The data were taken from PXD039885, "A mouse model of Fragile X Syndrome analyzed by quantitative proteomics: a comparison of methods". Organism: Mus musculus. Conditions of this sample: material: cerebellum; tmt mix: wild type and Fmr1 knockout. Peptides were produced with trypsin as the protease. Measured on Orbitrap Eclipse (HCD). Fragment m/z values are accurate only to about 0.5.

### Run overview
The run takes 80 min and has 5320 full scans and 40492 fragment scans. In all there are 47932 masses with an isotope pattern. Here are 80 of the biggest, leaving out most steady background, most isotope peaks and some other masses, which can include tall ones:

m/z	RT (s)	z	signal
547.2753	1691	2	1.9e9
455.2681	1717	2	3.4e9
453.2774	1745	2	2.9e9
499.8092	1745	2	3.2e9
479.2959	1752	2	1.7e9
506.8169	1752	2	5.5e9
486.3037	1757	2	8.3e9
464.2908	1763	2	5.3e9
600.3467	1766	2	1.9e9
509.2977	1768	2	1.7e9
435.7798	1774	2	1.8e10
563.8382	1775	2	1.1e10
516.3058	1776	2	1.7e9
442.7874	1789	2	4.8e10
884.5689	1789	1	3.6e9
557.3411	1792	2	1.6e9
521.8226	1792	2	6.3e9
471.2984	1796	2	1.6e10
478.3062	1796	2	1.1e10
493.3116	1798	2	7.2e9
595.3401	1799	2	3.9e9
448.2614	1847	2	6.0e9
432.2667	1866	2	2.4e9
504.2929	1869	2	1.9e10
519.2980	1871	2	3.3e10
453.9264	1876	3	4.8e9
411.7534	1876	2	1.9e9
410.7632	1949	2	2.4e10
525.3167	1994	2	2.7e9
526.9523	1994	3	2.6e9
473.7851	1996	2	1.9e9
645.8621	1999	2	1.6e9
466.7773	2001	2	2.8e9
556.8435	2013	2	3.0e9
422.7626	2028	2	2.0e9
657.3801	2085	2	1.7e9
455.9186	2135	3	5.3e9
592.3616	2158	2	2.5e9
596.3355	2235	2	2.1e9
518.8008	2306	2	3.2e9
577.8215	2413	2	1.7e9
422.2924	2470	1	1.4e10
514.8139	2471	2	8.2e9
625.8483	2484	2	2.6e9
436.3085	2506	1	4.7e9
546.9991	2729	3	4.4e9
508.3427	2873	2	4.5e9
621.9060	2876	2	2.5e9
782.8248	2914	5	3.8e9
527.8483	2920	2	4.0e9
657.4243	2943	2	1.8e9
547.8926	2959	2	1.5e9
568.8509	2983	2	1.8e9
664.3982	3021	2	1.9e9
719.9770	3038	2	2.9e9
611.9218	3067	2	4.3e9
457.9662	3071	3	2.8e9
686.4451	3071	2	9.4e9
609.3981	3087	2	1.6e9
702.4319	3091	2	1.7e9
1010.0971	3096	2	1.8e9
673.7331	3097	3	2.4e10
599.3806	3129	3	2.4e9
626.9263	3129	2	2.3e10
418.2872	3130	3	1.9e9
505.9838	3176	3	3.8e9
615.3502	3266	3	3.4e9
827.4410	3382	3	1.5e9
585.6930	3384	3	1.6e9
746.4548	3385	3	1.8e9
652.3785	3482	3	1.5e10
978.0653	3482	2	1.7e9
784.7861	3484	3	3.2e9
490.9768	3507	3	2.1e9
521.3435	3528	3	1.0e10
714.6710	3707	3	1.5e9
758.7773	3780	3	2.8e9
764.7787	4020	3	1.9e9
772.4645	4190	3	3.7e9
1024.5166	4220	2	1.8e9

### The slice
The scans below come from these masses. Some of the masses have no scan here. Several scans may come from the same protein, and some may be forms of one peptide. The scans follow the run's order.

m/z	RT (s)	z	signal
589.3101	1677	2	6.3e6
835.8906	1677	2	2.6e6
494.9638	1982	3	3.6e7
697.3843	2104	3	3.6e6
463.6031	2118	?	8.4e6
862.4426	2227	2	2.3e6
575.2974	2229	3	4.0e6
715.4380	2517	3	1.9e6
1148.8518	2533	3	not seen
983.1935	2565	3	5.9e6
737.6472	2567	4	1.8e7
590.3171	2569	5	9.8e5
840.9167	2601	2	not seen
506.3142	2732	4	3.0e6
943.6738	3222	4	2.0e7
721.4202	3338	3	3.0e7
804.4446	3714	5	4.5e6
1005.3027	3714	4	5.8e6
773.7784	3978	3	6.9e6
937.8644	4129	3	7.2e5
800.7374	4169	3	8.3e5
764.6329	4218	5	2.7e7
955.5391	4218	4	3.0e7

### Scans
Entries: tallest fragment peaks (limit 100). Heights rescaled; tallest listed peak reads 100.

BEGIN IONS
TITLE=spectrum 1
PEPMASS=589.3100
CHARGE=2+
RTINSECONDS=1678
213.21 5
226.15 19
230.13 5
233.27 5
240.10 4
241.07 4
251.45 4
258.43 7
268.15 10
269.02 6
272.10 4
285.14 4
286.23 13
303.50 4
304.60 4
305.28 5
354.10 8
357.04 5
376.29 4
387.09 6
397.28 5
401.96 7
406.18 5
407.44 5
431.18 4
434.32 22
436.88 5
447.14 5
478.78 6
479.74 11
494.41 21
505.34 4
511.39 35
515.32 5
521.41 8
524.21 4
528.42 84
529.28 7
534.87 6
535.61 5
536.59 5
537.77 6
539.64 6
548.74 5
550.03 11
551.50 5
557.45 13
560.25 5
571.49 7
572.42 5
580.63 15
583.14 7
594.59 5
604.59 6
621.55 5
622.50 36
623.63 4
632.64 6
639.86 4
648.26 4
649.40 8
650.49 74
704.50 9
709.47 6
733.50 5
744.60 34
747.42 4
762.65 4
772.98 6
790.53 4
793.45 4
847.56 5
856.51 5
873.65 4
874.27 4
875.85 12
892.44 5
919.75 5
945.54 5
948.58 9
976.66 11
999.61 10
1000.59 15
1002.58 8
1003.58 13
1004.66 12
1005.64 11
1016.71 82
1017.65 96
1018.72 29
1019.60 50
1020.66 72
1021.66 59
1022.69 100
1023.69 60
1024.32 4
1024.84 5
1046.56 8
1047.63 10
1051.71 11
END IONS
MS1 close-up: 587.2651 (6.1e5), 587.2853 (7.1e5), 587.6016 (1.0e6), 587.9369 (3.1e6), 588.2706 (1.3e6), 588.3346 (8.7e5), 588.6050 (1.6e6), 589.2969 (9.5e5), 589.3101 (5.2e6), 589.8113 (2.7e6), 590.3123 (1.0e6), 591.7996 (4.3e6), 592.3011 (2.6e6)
Top hit: [+304.2071]-ESEPQQR (99%)
Fragment annotation: y4 528.42 | y6 744.60 | b1 434.32 | b2 521.41 | b3 650.49 | b4 747.42 | b6 1003.58 | y2-NH3 286.23 | a3 622.50 | parent-H2O++ 580.63 | y4 M+1 529.28

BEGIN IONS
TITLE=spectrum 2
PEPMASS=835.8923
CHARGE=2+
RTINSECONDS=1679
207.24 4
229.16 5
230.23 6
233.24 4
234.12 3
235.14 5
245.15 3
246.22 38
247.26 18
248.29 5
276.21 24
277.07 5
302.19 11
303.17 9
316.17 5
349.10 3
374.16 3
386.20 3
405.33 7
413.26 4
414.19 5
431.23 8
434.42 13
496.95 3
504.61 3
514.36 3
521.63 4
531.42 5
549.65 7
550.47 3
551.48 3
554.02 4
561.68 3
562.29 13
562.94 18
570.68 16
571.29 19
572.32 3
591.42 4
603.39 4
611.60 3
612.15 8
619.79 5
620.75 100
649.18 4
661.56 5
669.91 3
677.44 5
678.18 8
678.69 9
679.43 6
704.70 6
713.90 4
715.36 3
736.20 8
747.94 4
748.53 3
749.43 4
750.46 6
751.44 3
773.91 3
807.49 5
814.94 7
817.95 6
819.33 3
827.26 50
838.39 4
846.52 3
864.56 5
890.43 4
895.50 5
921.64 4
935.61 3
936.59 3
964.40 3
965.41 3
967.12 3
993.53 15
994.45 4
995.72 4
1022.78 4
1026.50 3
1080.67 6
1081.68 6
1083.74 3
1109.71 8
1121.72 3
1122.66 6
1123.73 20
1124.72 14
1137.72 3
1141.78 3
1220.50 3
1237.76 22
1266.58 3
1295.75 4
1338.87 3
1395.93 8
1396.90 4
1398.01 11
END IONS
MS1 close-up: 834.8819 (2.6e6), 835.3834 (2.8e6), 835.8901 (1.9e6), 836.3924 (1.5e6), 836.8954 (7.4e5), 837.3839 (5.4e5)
Top hit: [+304.2071]-EQSSQESGEETR (99%)
Fragment annotation: y2 276.21 | y3 405.33 | y5 591.42 | y6 678.69 | y7 807.49 | y8 935.61 | y10 1109.71 | y11 1237.76 | b1 434.42 | b2 562.29 | b4 736.20 | b5 864.56 | b6 993.53 | b7 1080.67 | b8 1137.72 | b9 1266.58 | b10 1395.93 | b5-H2O 846.52 | parent-H2O++ 827.26 | b6 M+1 994.45 | b10 M+1 1396.90

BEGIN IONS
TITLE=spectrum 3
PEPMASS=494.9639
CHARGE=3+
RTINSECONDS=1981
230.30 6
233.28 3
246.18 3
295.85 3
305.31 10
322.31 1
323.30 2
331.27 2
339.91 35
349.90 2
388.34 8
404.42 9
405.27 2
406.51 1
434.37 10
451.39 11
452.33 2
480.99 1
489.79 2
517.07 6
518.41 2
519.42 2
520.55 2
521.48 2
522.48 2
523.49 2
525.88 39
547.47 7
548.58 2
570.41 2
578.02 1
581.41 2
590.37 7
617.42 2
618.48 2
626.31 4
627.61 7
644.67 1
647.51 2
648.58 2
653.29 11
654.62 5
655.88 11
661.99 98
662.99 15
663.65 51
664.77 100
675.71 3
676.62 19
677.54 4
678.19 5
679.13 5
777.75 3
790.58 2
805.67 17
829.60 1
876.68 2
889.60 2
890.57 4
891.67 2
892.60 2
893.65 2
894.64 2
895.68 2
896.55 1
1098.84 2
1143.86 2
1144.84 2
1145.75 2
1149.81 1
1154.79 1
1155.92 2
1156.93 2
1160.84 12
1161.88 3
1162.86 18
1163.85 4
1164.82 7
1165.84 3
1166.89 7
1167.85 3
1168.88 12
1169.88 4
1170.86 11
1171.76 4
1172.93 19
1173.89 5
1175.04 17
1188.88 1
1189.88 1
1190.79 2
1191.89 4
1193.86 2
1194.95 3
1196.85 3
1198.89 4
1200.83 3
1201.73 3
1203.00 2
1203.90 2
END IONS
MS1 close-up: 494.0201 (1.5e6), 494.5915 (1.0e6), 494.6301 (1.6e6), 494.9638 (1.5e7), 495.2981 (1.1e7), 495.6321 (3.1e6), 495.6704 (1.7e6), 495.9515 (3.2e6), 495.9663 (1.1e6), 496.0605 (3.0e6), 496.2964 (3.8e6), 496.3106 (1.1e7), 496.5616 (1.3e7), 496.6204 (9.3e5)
Top hit: [+304.2071]-ELEEARK[+304.2071] (75%); else [+304.2071]-EIEEARK[+304.2071] (5%); else [+304.2071]-LEEERAK[+304.2071] (5%)
Fragment annotation, taking the likeliest candidate: y1 451.39 | y3++ 339.91 | y4++ 404.42 | b1 434.37 | b2 547.47 | b3 676.62 | b4 805.67 | y1 M+1 452.33 | b2 M+1 548.58 | b3 M+1 677.54

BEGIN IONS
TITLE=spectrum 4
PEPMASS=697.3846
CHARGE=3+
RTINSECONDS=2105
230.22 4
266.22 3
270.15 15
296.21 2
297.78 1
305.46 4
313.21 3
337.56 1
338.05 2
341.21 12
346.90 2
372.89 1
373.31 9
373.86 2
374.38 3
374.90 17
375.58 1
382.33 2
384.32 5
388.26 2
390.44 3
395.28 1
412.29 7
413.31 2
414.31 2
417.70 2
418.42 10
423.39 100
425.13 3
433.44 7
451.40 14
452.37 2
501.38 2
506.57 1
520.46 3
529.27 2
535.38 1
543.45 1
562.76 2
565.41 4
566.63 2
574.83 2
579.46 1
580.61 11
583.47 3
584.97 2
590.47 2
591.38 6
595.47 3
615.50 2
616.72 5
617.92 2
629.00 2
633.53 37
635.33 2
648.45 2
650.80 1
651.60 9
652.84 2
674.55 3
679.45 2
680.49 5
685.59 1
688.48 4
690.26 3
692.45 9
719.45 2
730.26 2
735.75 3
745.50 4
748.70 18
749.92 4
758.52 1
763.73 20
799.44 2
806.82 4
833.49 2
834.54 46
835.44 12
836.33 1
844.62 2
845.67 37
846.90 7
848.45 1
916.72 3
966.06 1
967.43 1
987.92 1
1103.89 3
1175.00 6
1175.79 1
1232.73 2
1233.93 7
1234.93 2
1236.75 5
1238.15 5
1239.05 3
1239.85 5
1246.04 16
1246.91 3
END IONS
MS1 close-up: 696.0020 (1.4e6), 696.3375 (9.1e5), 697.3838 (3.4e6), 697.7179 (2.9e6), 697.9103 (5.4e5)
Top hit: [+304.2071]-QSATAAPGDAAPPAEK[+304.2071] (99%)
Fragment annotation: y1 451.40 | y3 651.60 | y4 748.70 | y4++ 374.90 | y5 845.67 | y5++ 423.39 | y6 916.72 | y10++ 629.00 | b2 520.46 | b3 591.38 | b4 692.45 | b5 763.73 | b6 834.54 | b9 1103.89 | b11 1246.04 | y3-H2O 633.53 | b4-H2O 674.55 | b5-H2O 745.50 | y2 or y9++ 580.61 | y1 M+1 452.37 | b6 M+1 835.44 | b11 M+1 1246.91

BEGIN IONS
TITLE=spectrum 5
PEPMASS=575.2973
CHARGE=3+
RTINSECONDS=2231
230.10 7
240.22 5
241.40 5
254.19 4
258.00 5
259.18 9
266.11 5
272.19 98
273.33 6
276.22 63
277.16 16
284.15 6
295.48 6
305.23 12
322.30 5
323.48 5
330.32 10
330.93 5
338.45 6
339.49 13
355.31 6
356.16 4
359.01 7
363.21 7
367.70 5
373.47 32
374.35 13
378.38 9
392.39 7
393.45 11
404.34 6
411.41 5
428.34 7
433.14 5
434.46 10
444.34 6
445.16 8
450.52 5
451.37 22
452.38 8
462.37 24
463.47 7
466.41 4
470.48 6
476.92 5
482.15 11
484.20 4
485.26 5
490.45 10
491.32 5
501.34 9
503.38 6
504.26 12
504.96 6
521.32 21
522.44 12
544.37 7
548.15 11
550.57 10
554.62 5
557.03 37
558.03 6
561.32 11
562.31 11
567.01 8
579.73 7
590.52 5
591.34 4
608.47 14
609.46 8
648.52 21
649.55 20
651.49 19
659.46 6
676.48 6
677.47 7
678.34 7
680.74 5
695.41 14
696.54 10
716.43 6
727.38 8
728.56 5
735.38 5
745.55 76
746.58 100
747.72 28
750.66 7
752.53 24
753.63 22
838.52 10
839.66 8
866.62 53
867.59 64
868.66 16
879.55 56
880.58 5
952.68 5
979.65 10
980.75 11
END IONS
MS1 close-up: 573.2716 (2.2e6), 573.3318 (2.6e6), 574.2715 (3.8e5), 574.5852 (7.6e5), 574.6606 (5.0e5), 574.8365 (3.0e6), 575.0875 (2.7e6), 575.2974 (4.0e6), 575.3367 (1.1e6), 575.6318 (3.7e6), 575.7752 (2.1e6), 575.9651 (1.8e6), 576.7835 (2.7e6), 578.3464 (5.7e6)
Top hit: [+304.2071]-SESSGNLPSVADTR (99%)
Fragment annotation: y2 276.22 | y4 462.37 | y5 561.32 | y6 648.52 | y7 745.55 | y7++ 373.47 | b1 392.39 | b2 521.32 | b3 608.47 | b4 695.41 | b5 752.53 | b6 866.62 | b7 979.65 | b7++ 490.45 | y2-NH3 259.18 | a6 838.52 | y4 M+1 463.47

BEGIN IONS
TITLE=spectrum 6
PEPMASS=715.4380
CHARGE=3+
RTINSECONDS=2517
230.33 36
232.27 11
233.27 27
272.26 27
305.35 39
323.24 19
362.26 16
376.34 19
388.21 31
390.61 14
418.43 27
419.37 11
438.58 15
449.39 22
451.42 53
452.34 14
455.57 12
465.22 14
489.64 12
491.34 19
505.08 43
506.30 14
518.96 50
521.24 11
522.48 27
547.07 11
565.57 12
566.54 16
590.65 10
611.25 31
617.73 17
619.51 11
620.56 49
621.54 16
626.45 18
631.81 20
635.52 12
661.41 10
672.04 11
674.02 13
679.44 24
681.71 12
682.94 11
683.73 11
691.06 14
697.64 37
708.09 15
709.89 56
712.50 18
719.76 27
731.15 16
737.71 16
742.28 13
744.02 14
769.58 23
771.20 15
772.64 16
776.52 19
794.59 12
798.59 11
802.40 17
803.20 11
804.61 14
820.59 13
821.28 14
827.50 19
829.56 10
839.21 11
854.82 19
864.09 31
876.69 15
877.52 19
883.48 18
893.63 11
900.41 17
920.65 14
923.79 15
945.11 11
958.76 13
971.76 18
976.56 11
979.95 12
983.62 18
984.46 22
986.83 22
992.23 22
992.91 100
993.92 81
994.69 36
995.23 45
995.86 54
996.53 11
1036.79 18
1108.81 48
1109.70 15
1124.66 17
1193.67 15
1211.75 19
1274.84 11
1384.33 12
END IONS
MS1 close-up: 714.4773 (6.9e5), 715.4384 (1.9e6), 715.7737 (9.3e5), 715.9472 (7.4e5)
Top hit: [+304.2071]-ISVK[+304.2071]PQNGFNK[+304.2071] (99%)
Fragment annotation: y1 451.42 | y2 565.57 | y3 712.50 | y4 769.58 | y7 1108.81 | y8++ 771.20 | y9++ 820.59 | y10++ 864.09 | b1 418.43 | b4 1036.79 | b4++ 518.96 | b6++ 631.81 | parent-H2O+++ 709.89 | y1 M+1 452.34 | y7 M+1 1109.70

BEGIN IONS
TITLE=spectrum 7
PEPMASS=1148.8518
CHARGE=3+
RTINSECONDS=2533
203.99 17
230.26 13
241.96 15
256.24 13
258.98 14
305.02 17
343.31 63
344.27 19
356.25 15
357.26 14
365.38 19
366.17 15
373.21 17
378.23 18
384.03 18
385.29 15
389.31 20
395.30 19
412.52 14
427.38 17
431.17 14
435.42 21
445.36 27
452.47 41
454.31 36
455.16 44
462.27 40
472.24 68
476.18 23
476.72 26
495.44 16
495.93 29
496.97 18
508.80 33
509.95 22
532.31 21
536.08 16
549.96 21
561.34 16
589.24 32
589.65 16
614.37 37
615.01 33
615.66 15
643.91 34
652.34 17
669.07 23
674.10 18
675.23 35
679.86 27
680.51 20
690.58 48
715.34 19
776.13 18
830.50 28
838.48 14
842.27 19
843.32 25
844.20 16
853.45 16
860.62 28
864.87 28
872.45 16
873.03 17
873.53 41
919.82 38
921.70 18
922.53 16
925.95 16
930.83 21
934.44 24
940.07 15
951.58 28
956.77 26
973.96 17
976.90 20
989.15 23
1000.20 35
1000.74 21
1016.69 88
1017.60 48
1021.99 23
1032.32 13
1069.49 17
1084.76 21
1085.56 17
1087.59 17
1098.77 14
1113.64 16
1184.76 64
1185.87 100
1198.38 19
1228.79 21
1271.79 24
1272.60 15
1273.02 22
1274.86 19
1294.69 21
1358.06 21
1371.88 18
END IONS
Top hit: [+304.2071]-FHTTC[+57.0215]FEEGTDDIQGESPAPC[+57.0215]GTEEPAR selected as M+2 (90%)
Fragment annotation: y3 343.31 | y4 472.24 | y8 919.82 | y9 1016.69 | y9++ 508.80 | y10 1087.59 | y11 1184.76 | y12 1271.79 | b1 452.47 | b2 589.65 | b3 690.58 | b5 951.58 | b6 1098.77 | b6++ 549.96 | b7++ 614.37 | b12++ 873.03 | y9 M+1 1017.60 | y12 M+1 1272.60

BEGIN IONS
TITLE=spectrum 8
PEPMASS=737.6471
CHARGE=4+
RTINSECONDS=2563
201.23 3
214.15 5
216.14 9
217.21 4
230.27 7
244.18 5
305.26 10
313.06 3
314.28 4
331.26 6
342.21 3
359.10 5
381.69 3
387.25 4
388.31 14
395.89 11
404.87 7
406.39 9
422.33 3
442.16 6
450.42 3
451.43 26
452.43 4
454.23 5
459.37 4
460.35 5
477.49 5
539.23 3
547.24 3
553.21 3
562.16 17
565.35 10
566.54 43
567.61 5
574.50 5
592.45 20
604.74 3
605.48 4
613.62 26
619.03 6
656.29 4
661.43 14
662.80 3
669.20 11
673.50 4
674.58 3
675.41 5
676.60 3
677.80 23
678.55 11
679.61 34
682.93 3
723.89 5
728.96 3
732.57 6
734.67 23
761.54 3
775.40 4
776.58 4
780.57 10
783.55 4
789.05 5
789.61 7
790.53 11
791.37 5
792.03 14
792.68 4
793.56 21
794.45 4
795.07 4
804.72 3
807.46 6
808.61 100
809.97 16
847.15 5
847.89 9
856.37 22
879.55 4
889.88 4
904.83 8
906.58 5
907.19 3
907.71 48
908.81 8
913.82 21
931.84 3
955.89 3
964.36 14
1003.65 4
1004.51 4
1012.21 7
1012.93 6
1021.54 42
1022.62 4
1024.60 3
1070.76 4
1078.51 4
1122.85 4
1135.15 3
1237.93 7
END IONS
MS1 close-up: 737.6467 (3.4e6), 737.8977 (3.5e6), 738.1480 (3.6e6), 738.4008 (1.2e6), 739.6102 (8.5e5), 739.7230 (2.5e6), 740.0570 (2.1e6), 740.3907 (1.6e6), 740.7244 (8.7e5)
Top hit: [+304.2071]-TADSEVNTDQDIEK[+304.2071]NLDK[+304.2071] (99%)
Fragment annotation: y1 451.43 | y2 566.54 | y3 679.61 | y4 793.56 | y5++ 613.62 | y7++ 734.67 | y8++ 792.03 | y9++ 856.37 | y10++ 913.82 | y11++ 964.36 | y13++ 1070.76 | b1 406.39 | b2 477.49 | b3 592.45 | b5 808.61 | b6 907.71 | b8 1122.85 | b8++ 562.16 | b3-H2O 574.50 | b5-H2O 790.53 | b7-H2O 1003.65 | b4-H2O or y3-H2O 661.43 | a5 or y15-H2O+++ 780.57 | y12++ or b7 1021.54 | y1 M+1 452.43 | y2 M+1 567.61 | b5-H2O M+1 791.37 | y4 M+1 794.45 | b6 M+1 908.81

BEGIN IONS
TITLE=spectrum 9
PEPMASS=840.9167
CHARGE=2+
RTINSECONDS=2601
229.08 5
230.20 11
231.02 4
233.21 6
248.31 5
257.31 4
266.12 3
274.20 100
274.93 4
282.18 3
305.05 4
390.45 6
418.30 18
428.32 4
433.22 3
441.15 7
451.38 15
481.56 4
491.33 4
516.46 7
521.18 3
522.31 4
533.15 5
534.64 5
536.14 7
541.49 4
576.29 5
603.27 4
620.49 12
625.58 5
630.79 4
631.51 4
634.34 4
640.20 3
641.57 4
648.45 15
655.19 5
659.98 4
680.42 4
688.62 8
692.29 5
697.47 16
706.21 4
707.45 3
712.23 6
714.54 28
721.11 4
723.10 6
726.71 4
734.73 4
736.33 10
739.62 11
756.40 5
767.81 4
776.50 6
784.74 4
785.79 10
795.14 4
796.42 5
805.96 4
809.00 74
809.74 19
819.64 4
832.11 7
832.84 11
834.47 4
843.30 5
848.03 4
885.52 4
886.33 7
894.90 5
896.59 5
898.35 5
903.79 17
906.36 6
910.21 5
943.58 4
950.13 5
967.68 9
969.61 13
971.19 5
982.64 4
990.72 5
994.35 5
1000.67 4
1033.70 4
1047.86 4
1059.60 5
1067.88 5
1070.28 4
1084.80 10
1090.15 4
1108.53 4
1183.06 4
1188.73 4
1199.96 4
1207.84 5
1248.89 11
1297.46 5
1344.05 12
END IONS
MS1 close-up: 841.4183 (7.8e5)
Top hit: [+304.2071]-IDDM[+15.9949]TAPPMDVR (98%)
Fragment annotation: y2 274.20 | y6 714.54 | y9 1033.70 | b1 418.30 | b3 648.45 | b5 896.59 | b6 967.68 | y2-NH3 257.31 | y6-NH3 697.47 | a1 390.45 | a3 620.49 | parent-NH3++ 832.84

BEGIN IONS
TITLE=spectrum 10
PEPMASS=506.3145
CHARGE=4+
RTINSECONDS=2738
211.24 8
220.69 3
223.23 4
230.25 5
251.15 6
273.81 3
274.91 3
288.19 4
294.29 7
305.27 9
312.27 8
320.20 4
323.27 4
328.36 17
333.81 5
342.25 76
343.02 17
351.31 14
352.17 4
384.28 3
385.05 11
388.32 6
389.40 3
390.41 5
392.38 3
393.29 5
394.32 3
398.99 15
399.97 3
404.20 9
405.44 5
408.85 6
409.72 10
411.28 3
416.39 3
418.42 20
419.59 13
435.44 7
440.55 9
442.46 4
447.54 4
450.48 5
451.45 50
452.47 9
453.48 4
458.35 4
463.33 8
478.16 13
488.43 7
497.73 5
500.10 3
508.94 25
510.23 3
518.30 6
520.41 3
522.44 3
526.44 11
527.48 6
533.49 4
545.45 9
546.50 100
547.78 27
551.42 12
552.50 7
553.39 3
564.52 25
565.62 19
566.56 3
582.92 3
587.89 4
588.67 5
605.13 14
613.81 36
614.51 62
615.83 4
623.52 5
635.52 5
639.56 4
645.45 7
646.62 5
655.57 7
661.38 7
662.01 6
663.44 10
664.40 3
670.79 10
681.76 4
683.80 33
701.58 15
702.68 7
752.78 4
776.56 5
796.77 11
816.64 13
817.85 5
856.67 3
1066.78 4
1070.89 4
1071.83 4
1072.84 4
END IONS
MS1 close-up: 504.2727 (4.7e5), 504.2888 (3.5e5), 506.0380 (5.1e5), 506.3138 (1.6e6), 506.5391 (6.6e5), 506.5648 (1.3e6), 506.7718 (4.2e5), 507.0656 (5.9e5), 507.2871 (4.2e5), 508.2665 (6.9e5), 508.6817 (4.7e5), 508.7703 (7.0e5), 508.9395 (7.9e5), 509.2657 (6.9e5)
Top hit: [+304.2071]-LQHLPLTVDHLK[+304.2071] (99%)
Fragment annotation: y1 451.45 | y2 564.52 | y3 701.58 | y3++ 351.31 | y4 816.64 | y6++ 508.94 | y8++ 613.81 | y8+++ 409.72 | y9++ 670.79 | b1 418.42 | b2 546.50 | b3++ 342.25 | b4 796.77 | b4++ 398.99 | y8-H2O++ 605.13 | b7-H2O++ 545.45 | a1 390.41 | a3 655.57 | y1 M+1 452.47 | y3 M+1 702.68

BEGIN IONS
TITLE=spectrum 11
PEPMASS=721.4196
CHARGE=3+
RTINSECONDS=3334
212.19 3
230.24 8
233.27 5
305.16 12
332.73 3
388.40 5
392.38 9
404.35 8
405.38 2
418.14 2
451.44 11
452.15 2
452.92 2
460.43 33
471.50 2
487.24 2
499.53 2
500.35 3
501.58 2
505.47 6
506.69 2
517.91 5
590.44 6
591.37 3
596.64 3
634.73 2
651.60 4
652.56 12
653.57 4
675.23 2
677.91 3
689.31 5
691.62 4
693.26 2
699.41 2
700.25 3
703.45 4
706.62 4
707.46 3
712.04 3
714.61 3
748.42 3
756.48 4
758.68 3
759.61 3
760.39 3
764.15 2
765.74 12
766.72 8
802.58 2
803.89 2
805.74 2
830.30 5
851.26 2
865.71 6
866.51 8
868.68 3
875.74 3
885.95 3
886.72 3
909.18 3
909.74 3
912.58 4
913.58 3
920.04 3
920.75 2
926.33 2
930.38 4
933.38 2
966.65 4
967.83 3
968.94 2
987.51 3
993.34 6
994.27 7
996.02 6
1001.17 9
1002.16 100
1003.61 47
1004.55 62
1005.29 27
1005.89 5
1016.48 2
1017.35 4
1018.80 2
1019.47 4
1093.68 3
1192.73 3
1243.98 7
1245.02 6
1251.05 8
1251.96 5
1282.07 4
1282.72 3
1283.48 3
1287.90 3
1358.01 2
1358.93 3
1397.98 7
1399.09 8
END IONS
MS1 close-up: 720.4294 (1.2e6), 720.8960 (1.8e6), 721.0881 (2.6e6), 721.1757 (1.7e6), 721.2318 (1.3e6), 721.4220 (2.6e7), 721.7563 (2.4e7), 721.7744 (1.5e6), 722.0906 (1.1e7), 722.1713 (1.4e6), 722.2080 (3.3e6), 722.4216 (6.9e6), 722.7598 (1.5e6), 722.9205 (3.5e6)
Top hit: [+304.2071]-SLFLFSEDNVVRK[+304.2071] (99%)
Fragment annotation: y1 451.44 | y3 706.62 | y4 805.74 | y5++ 460.43 | y9 1397.98 | b1 392.38 | b2 505.47 | b3 652.56 | b4 765.74 | b3 M+1 653.57 | y9 M+1 1399.09

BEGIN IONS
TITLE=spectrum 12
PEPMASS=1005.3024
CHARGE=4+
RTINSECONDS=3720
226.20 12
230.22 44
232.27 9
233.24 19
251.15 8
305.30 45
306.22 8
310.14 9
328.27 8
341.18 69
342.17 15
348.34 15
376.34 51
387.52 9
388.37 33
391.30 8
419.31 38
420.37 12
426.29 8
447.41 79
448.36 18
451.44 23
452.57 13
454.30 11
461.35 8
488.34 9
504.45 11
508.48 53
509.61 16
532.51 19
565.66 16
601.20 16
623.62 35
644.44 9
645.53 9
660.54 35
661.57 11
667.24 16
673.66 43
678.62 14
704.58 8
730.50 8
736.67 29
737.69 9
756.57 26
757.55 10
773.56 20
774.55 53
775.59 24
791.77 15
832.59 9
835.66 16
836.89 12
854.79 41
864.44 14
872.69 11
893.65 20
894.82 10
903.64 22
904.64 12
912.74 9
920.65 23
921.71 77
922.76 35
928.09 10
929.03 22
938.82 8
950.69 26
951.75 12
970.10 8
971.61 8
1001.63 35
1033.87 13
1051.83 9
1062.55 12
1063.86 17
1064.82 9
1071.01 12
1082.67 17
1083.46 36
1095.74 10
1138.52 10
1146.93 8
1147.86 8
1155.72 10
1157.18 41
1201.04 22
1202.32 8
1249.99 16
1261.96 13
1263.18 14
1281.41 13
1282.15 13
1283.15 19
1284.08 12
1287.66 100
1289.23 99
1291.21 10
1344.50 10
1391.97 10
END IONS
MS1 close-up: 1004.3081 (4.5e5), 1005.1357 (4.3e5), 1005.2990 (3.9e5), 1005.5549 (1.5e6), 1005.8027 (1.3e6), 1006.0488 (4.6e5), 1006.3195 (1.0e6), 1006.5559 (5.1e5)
Top hit: [+304.2071]-NLQLFMENK[+304.2071]QPEDDLFDRLNTGILNK[+304.2071] (99%)
Fragment annotation: y1 451.44 | y3 678.62 | y4 791.77 | y7 1063.86 | y9++ 667.24 | y12++ 854.79 | y17++ 1146.93 | b1 419.31 | b4 773.56 | b5 920.65 | b10++ 928.09 | b4-NH3 756.57 | a1 391.30 | a2 504.45 | b2 or y7++ 532.51 | b3 or y3-H2O 660.54 | y16++ or y22+++ 1082.67 | b1 M+1 420.37 | b4-NH3 M+1 757.55 | y7 M+1 1064.82

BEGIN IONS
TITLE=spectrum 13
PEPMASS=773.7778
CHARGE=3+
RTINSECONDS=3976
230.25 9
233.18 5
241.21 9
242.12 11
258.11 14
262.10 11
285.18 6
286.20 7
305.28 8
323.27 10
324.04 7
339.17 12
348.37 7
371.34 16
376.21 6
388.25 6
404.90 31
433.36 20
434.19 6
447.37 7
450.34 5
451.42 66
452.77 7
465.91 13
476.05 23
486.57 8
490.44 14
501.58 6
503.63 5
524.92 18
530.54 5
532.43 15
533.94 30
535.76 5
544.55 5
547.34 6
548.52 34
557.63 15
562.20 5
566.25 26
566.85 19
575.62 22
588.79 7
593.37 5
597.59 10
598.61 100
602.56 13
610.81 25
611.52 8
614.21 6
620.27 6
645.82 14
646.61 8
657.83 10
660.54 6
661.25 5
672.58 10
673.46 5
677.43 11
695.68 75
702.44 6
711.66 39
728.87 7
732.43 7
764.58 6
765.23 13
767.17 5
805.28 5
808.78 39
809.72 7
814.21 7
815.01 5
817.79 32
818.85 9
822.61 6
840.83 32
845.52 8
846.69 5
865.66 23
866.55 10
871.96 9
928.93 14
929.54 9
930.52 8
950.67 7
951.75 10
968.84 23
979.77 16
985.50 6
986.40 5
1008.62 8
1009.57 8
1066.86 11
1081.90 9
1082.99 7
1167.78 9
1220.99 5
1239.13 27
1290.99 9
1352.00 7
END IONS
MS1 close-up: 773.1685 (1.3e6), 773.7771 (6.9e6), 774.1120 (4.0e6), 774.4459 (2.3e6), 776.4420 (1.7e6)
Top hit: [+304.2071]-AATFIGNSTAIQELFK[+304.2071] (99%)
Fragment annotation: y1 451.42 | y2 598.61 | y3 711.66 | y4 840.83 | y5 968.84 | y6 1081.90 | b2 447.37 | b3 548.52 | b4 695.68 | b5 808.78 | b5++ 404.90 | b6 865.66 | b7 979.77 | b8 1066.86 | b8++ 533.94 | b9 1167.78 | b10++ 620.27 | b11 1352.00 | y4-H2O 822.61 | y5-H2O 950.67 | b3-H2O 530.54 | b9-H2O++ 575.62 | y5-NH3 or a7 951.75 | b5 M+1 809.72 | b6 M+1 866.55 | y6 M+1 1082.99

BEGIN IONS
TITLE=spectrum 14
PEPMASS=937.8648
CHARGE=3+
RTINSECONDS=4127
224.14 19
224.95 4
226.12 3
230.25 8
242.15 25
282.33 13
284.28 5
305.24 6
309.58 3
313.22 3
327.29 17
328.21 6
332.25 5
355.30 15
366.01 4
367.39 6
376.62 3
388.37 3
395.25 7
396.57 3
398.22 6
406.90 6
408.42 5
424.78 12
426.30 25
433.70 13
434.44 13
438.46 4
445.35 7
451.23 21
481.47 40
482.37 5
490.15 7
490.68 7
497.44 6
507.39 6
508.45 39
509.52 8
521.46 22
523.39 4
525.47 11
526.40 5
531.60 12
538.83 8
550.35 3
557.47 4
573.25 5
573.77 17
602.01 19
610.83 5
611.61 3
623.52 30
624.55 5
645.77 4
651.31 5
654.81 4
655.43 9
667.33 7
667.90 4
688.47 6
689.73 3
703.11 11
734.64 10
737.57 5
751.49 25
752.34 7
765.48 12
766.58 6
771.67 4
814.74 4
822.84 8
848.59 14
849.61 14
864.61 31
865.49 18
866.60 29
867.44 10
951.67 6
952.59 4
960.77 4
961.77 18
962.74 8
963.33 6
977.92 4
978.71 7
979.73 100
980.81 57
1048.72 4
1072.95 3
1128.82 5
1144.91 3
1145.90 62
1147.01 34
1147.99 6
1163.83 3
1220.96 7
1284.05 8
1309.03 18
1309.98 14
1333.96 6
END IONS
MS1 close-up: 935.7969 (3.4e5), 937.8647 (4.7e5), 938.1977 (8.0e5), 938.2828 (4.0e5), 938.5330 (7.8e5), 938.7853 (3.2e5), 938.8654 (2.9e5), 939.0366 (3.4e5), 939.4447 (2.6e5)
Top hit: [+304.2071]-ESPFTLPSGLAVYPAILQDGK[+304.2071] (99%)
Fragment annotation: y2 508.45 | y3 623.52 | y4 751.49 | y5 864.61 | y7 1048.72 | y8 1145.90 | y9 1309.03 | b1 434.44 | b2 521.46 | b4 765.48 | b5 866.60 | b6 979.73 | b8 1163.83 | b10 1333.96 | b11++ 703.11 | y8-NH3 1128.82 | b5-H2O 848.59 | y2 M+1 509.52 | y3 M+1 624.55 | y4 M+1 752.34 | b4 M+1 766.58 | y5 M+1 865.49 | b5 M+1 867.44 | b6 M+1 980.81 | y8 M+1 1147.01 | y9 M+1 1309.98

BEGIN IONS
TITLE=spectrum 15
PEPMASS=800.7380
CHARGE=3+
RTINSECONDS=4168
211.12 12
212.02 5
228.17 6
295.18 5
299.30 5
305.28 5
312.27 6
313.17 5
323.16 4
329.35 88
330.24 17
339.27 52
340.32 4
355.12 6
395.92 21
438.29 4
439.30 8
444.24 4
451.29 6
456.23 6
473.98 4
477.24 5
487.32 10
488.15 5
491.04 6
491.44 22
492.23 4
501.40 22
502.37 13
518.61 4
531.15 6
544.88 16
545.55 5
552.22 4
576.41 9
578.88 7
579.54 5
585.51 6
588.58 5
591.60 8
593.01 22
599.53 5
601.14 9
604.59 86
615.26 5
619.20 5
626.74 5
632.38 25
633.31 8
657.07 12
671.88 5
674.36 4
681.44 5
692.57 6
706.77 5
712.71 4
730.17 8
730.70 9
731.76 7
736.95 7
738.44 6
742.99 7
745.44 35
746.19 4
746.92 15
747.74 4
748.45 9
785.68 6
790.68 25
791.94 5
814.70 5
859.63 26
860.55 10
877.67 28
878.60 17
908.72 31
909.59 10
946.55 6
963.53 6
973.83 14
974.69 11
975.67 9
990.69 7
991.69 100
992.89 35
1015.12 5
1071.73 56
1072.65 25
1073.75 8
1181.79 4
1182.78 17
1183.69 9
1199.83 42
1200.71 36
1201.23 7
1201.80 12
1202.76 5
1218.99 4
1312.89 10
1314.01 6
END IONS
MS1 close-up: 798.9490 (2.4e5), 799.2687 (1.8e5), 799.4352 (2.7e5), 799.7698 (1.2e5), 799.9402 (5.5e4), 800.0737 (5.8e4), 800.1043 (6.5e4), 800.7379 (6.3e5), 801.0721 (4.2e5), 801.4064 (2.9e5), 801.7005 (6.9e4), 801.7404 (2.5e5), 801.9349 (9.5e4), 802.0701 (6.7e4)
Top hit: [+304.2071]-GELWSNPLQYYLMGDGPR (99%)
Fragment annotation: y3 329.35 | y5 501.40 | y6 632.38 | y7 745.44 | y8 908.72 | y9 1071.73 | y10 1199.83 | y11 1312.89 | y11++ 657.07 | b2 491.44 | b3 604.59 | b4 790.68 | b5 877.67 | b6 991.69 | b10++ 746.92 | b5-H2O 859.63 | a3 576.41 | y6 M+1 633.31 | b5-H2O M+1 860.55 | b5 M+1 878.60 | y8 M+1 909.59 | b6 M+1 992.89 | y9 M+1 1072.65 | y10 M+1 1200.71 | y11 M+1 1314.01

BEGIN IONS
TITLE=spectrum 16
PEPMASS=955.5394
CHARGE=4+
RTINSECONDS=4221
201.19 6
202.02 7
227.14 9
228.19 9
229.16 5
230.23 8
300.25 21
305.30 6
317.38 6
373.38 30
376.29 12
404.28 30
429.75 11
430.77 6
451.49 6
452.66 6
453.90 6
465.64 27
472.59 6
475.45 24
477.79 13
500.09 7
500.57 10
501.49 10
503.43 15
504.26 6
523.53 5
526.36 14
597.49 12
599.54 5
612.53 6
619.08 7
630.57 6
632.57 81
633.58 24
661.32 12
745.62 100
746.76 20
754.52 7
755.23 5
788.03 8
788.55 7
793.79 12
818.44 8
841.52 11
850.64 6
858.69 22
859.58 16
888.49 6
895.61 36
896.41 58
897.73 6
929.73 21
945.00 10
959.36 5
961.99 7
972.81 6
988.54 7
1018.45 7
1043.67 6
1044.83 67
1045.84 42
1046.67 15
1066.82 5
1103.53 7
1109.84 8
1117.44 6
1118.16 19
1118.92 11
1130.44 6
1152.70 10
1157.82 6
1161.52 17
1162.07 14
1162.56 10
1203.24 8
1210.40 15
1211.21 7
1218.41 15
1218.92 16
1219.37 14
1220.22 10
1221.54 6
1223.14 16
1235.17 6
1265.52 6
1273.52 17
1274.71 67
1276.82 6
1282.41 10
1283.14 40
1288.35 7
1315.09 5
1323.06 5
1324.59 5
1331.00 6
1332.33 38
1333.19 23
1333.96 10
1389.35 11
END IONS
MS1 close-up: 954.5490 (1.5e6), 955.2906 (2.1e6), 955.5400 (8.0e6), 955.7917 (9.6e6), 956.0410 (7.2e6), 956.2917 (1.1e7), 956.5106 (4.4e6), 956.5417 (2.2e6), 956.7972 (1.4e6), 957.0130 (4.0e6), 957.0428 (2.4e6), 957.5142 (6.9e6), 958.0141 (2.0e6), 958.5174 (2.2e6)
Top hit: [+304.2071]-VVELLADIVQNSSLEDSQIEK[+304.2071]ERDVILR (99%)
Fragment annotation: y4 500.57 | y10++ 788.03 | y12++ 895.61 | y17++ 1161.52 | y18++ 1218.41 | y19++ 1282.41 | b1 404.28 | b2 503.43 | b3 632.57 | b4 745.62 | b4++ 373.38 | b5 858.69 | b6 929.73 | b6++ 465.64 | b7 1044.83 | b8 1157.82 | b12++ 793.79 | y5-H2O 597.49 | y19-H2O++ 1273.52 | a1 376.29 | a2 475.45 | b2 M+1 504.26 | b3 M+1 633.58 | b4 M+1 746.76 | b7 M+1 1045.84

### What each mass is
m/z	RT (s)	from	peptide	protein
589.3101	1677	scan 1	[+304.2071]-ESEPQQR	Cacna1a
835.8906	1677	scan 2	[+304.2071]-EQSSQESGEETR	Chgb
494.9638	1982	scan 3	[+304.2071]-ELEEARK[+304.2071] (I or L uncertain)	Lmnb2 (or a close relative)
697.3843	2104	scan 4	[+304.2071]-QSATAAPGDAAPPAEK[+304.2071]	Ppp1r10
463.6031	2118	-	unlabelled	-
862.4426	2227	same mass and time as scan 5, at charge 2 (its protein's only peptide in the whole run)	[+304.2071]-SESSGNLPSVADTR	Akap1 (rests on one peptide)
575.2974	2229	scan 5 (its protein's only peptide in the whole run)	[+304.2071]-SESSGNLPSVADTR	Akap1 (rests on one peptide)
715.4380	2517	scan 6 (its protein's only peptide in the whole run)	[+304.2071]-ISVK[+304.2071]PQNGFNK[+304.2071]	Smarcad1 (rests on one peptide)
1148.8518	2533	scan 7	[+304.2071]-FHTTC[+57.0215]FEEGTDDIQGESPAPC[+57.0215]GTEEPAR selected as M+2	Cacna1a
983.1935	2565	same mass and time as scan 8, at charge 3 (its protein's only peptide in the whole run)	[+304.2071]-TADSEVNTDQDIEK[+304.2071]NLDK[+304.2071]	Rnf214 (rests on one peptide)
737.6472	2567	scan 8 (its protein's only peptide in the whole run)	[+304.2071]-TADSEVNTDQDIEK[+304.2071]NLDK[+304.2071]	Rnf214 (rests on one peptide)
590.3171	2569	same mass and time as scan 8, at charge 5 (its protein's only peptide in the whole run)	[+304.2071]-TADSEVNTDQDIEK[+304.2071]NLDK[+304.2071]	Rnf214 (rests on one peptide)
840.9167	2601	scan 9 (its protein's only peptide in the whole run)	[+304.2071]-IDDM[+15.9949]TAPPMDVR	Rpa2 (rests on one peptide)
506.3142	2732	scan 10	[+304.2071]-LQHLPLTVDHLK[+304.2071]	Ppp1r10
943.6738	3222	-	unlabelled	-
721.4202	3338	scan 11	[+304.2071]-SLFLFSEDNVVRK[+304.2071]	Cacna1a
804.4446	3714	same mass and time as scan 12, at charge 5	[+304.2071]-NLQLFMENK[+304.2071]QPEDDLFDRLNTGILNK[+304.2071]	Top1
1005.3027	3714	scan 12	[+304.2071]-NLQLFMENK[+304.2071]QPEDDLFDRLNTGILNK[+304.2071]	Top1
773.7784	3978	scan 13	[+304.2071]-AATFIGNSTAIQELFK[+304.2071]	Tubb4a
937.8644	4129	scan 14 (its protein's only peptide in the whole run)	[+304.2071]-ESPFTLPSGLAVYPAILQDGK[+304.2071]	Scyl3 (rests on one peptide)
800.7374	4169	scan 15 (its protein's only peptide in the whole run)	[+304.2071]-GELWSNPLQYYLMGDGPR	Tspyl4 (rests on one peptide)
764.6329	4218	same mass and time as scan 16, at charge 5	[+304.2071]-VVELLADIVQNSSLEDSQIEK[+304.2071]ERDVILR	Uqcrc1
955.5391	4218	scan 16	[+304.2071]-VVELLADIVQNSSLEDSQIEK[+304.2071]ERDVILR	Uqcrc1

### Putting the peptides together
- Scans 1, 7 and 11: 3 peptides of Voltage-dependent P/Q-type calcium channel subunit alpha-1A (Cacna1a, P97445). These scans cover residues 79-91, 254-281 and 881-887 of its 2368 residues.
- Scans 4 and 10: 2 peptides of Serine/threonine-protein phosphatase 1 regulatory subunit 10 (Ppp1r10, Q80W00). These scans cover residues 98-109 and 246-261 of its 888 residues.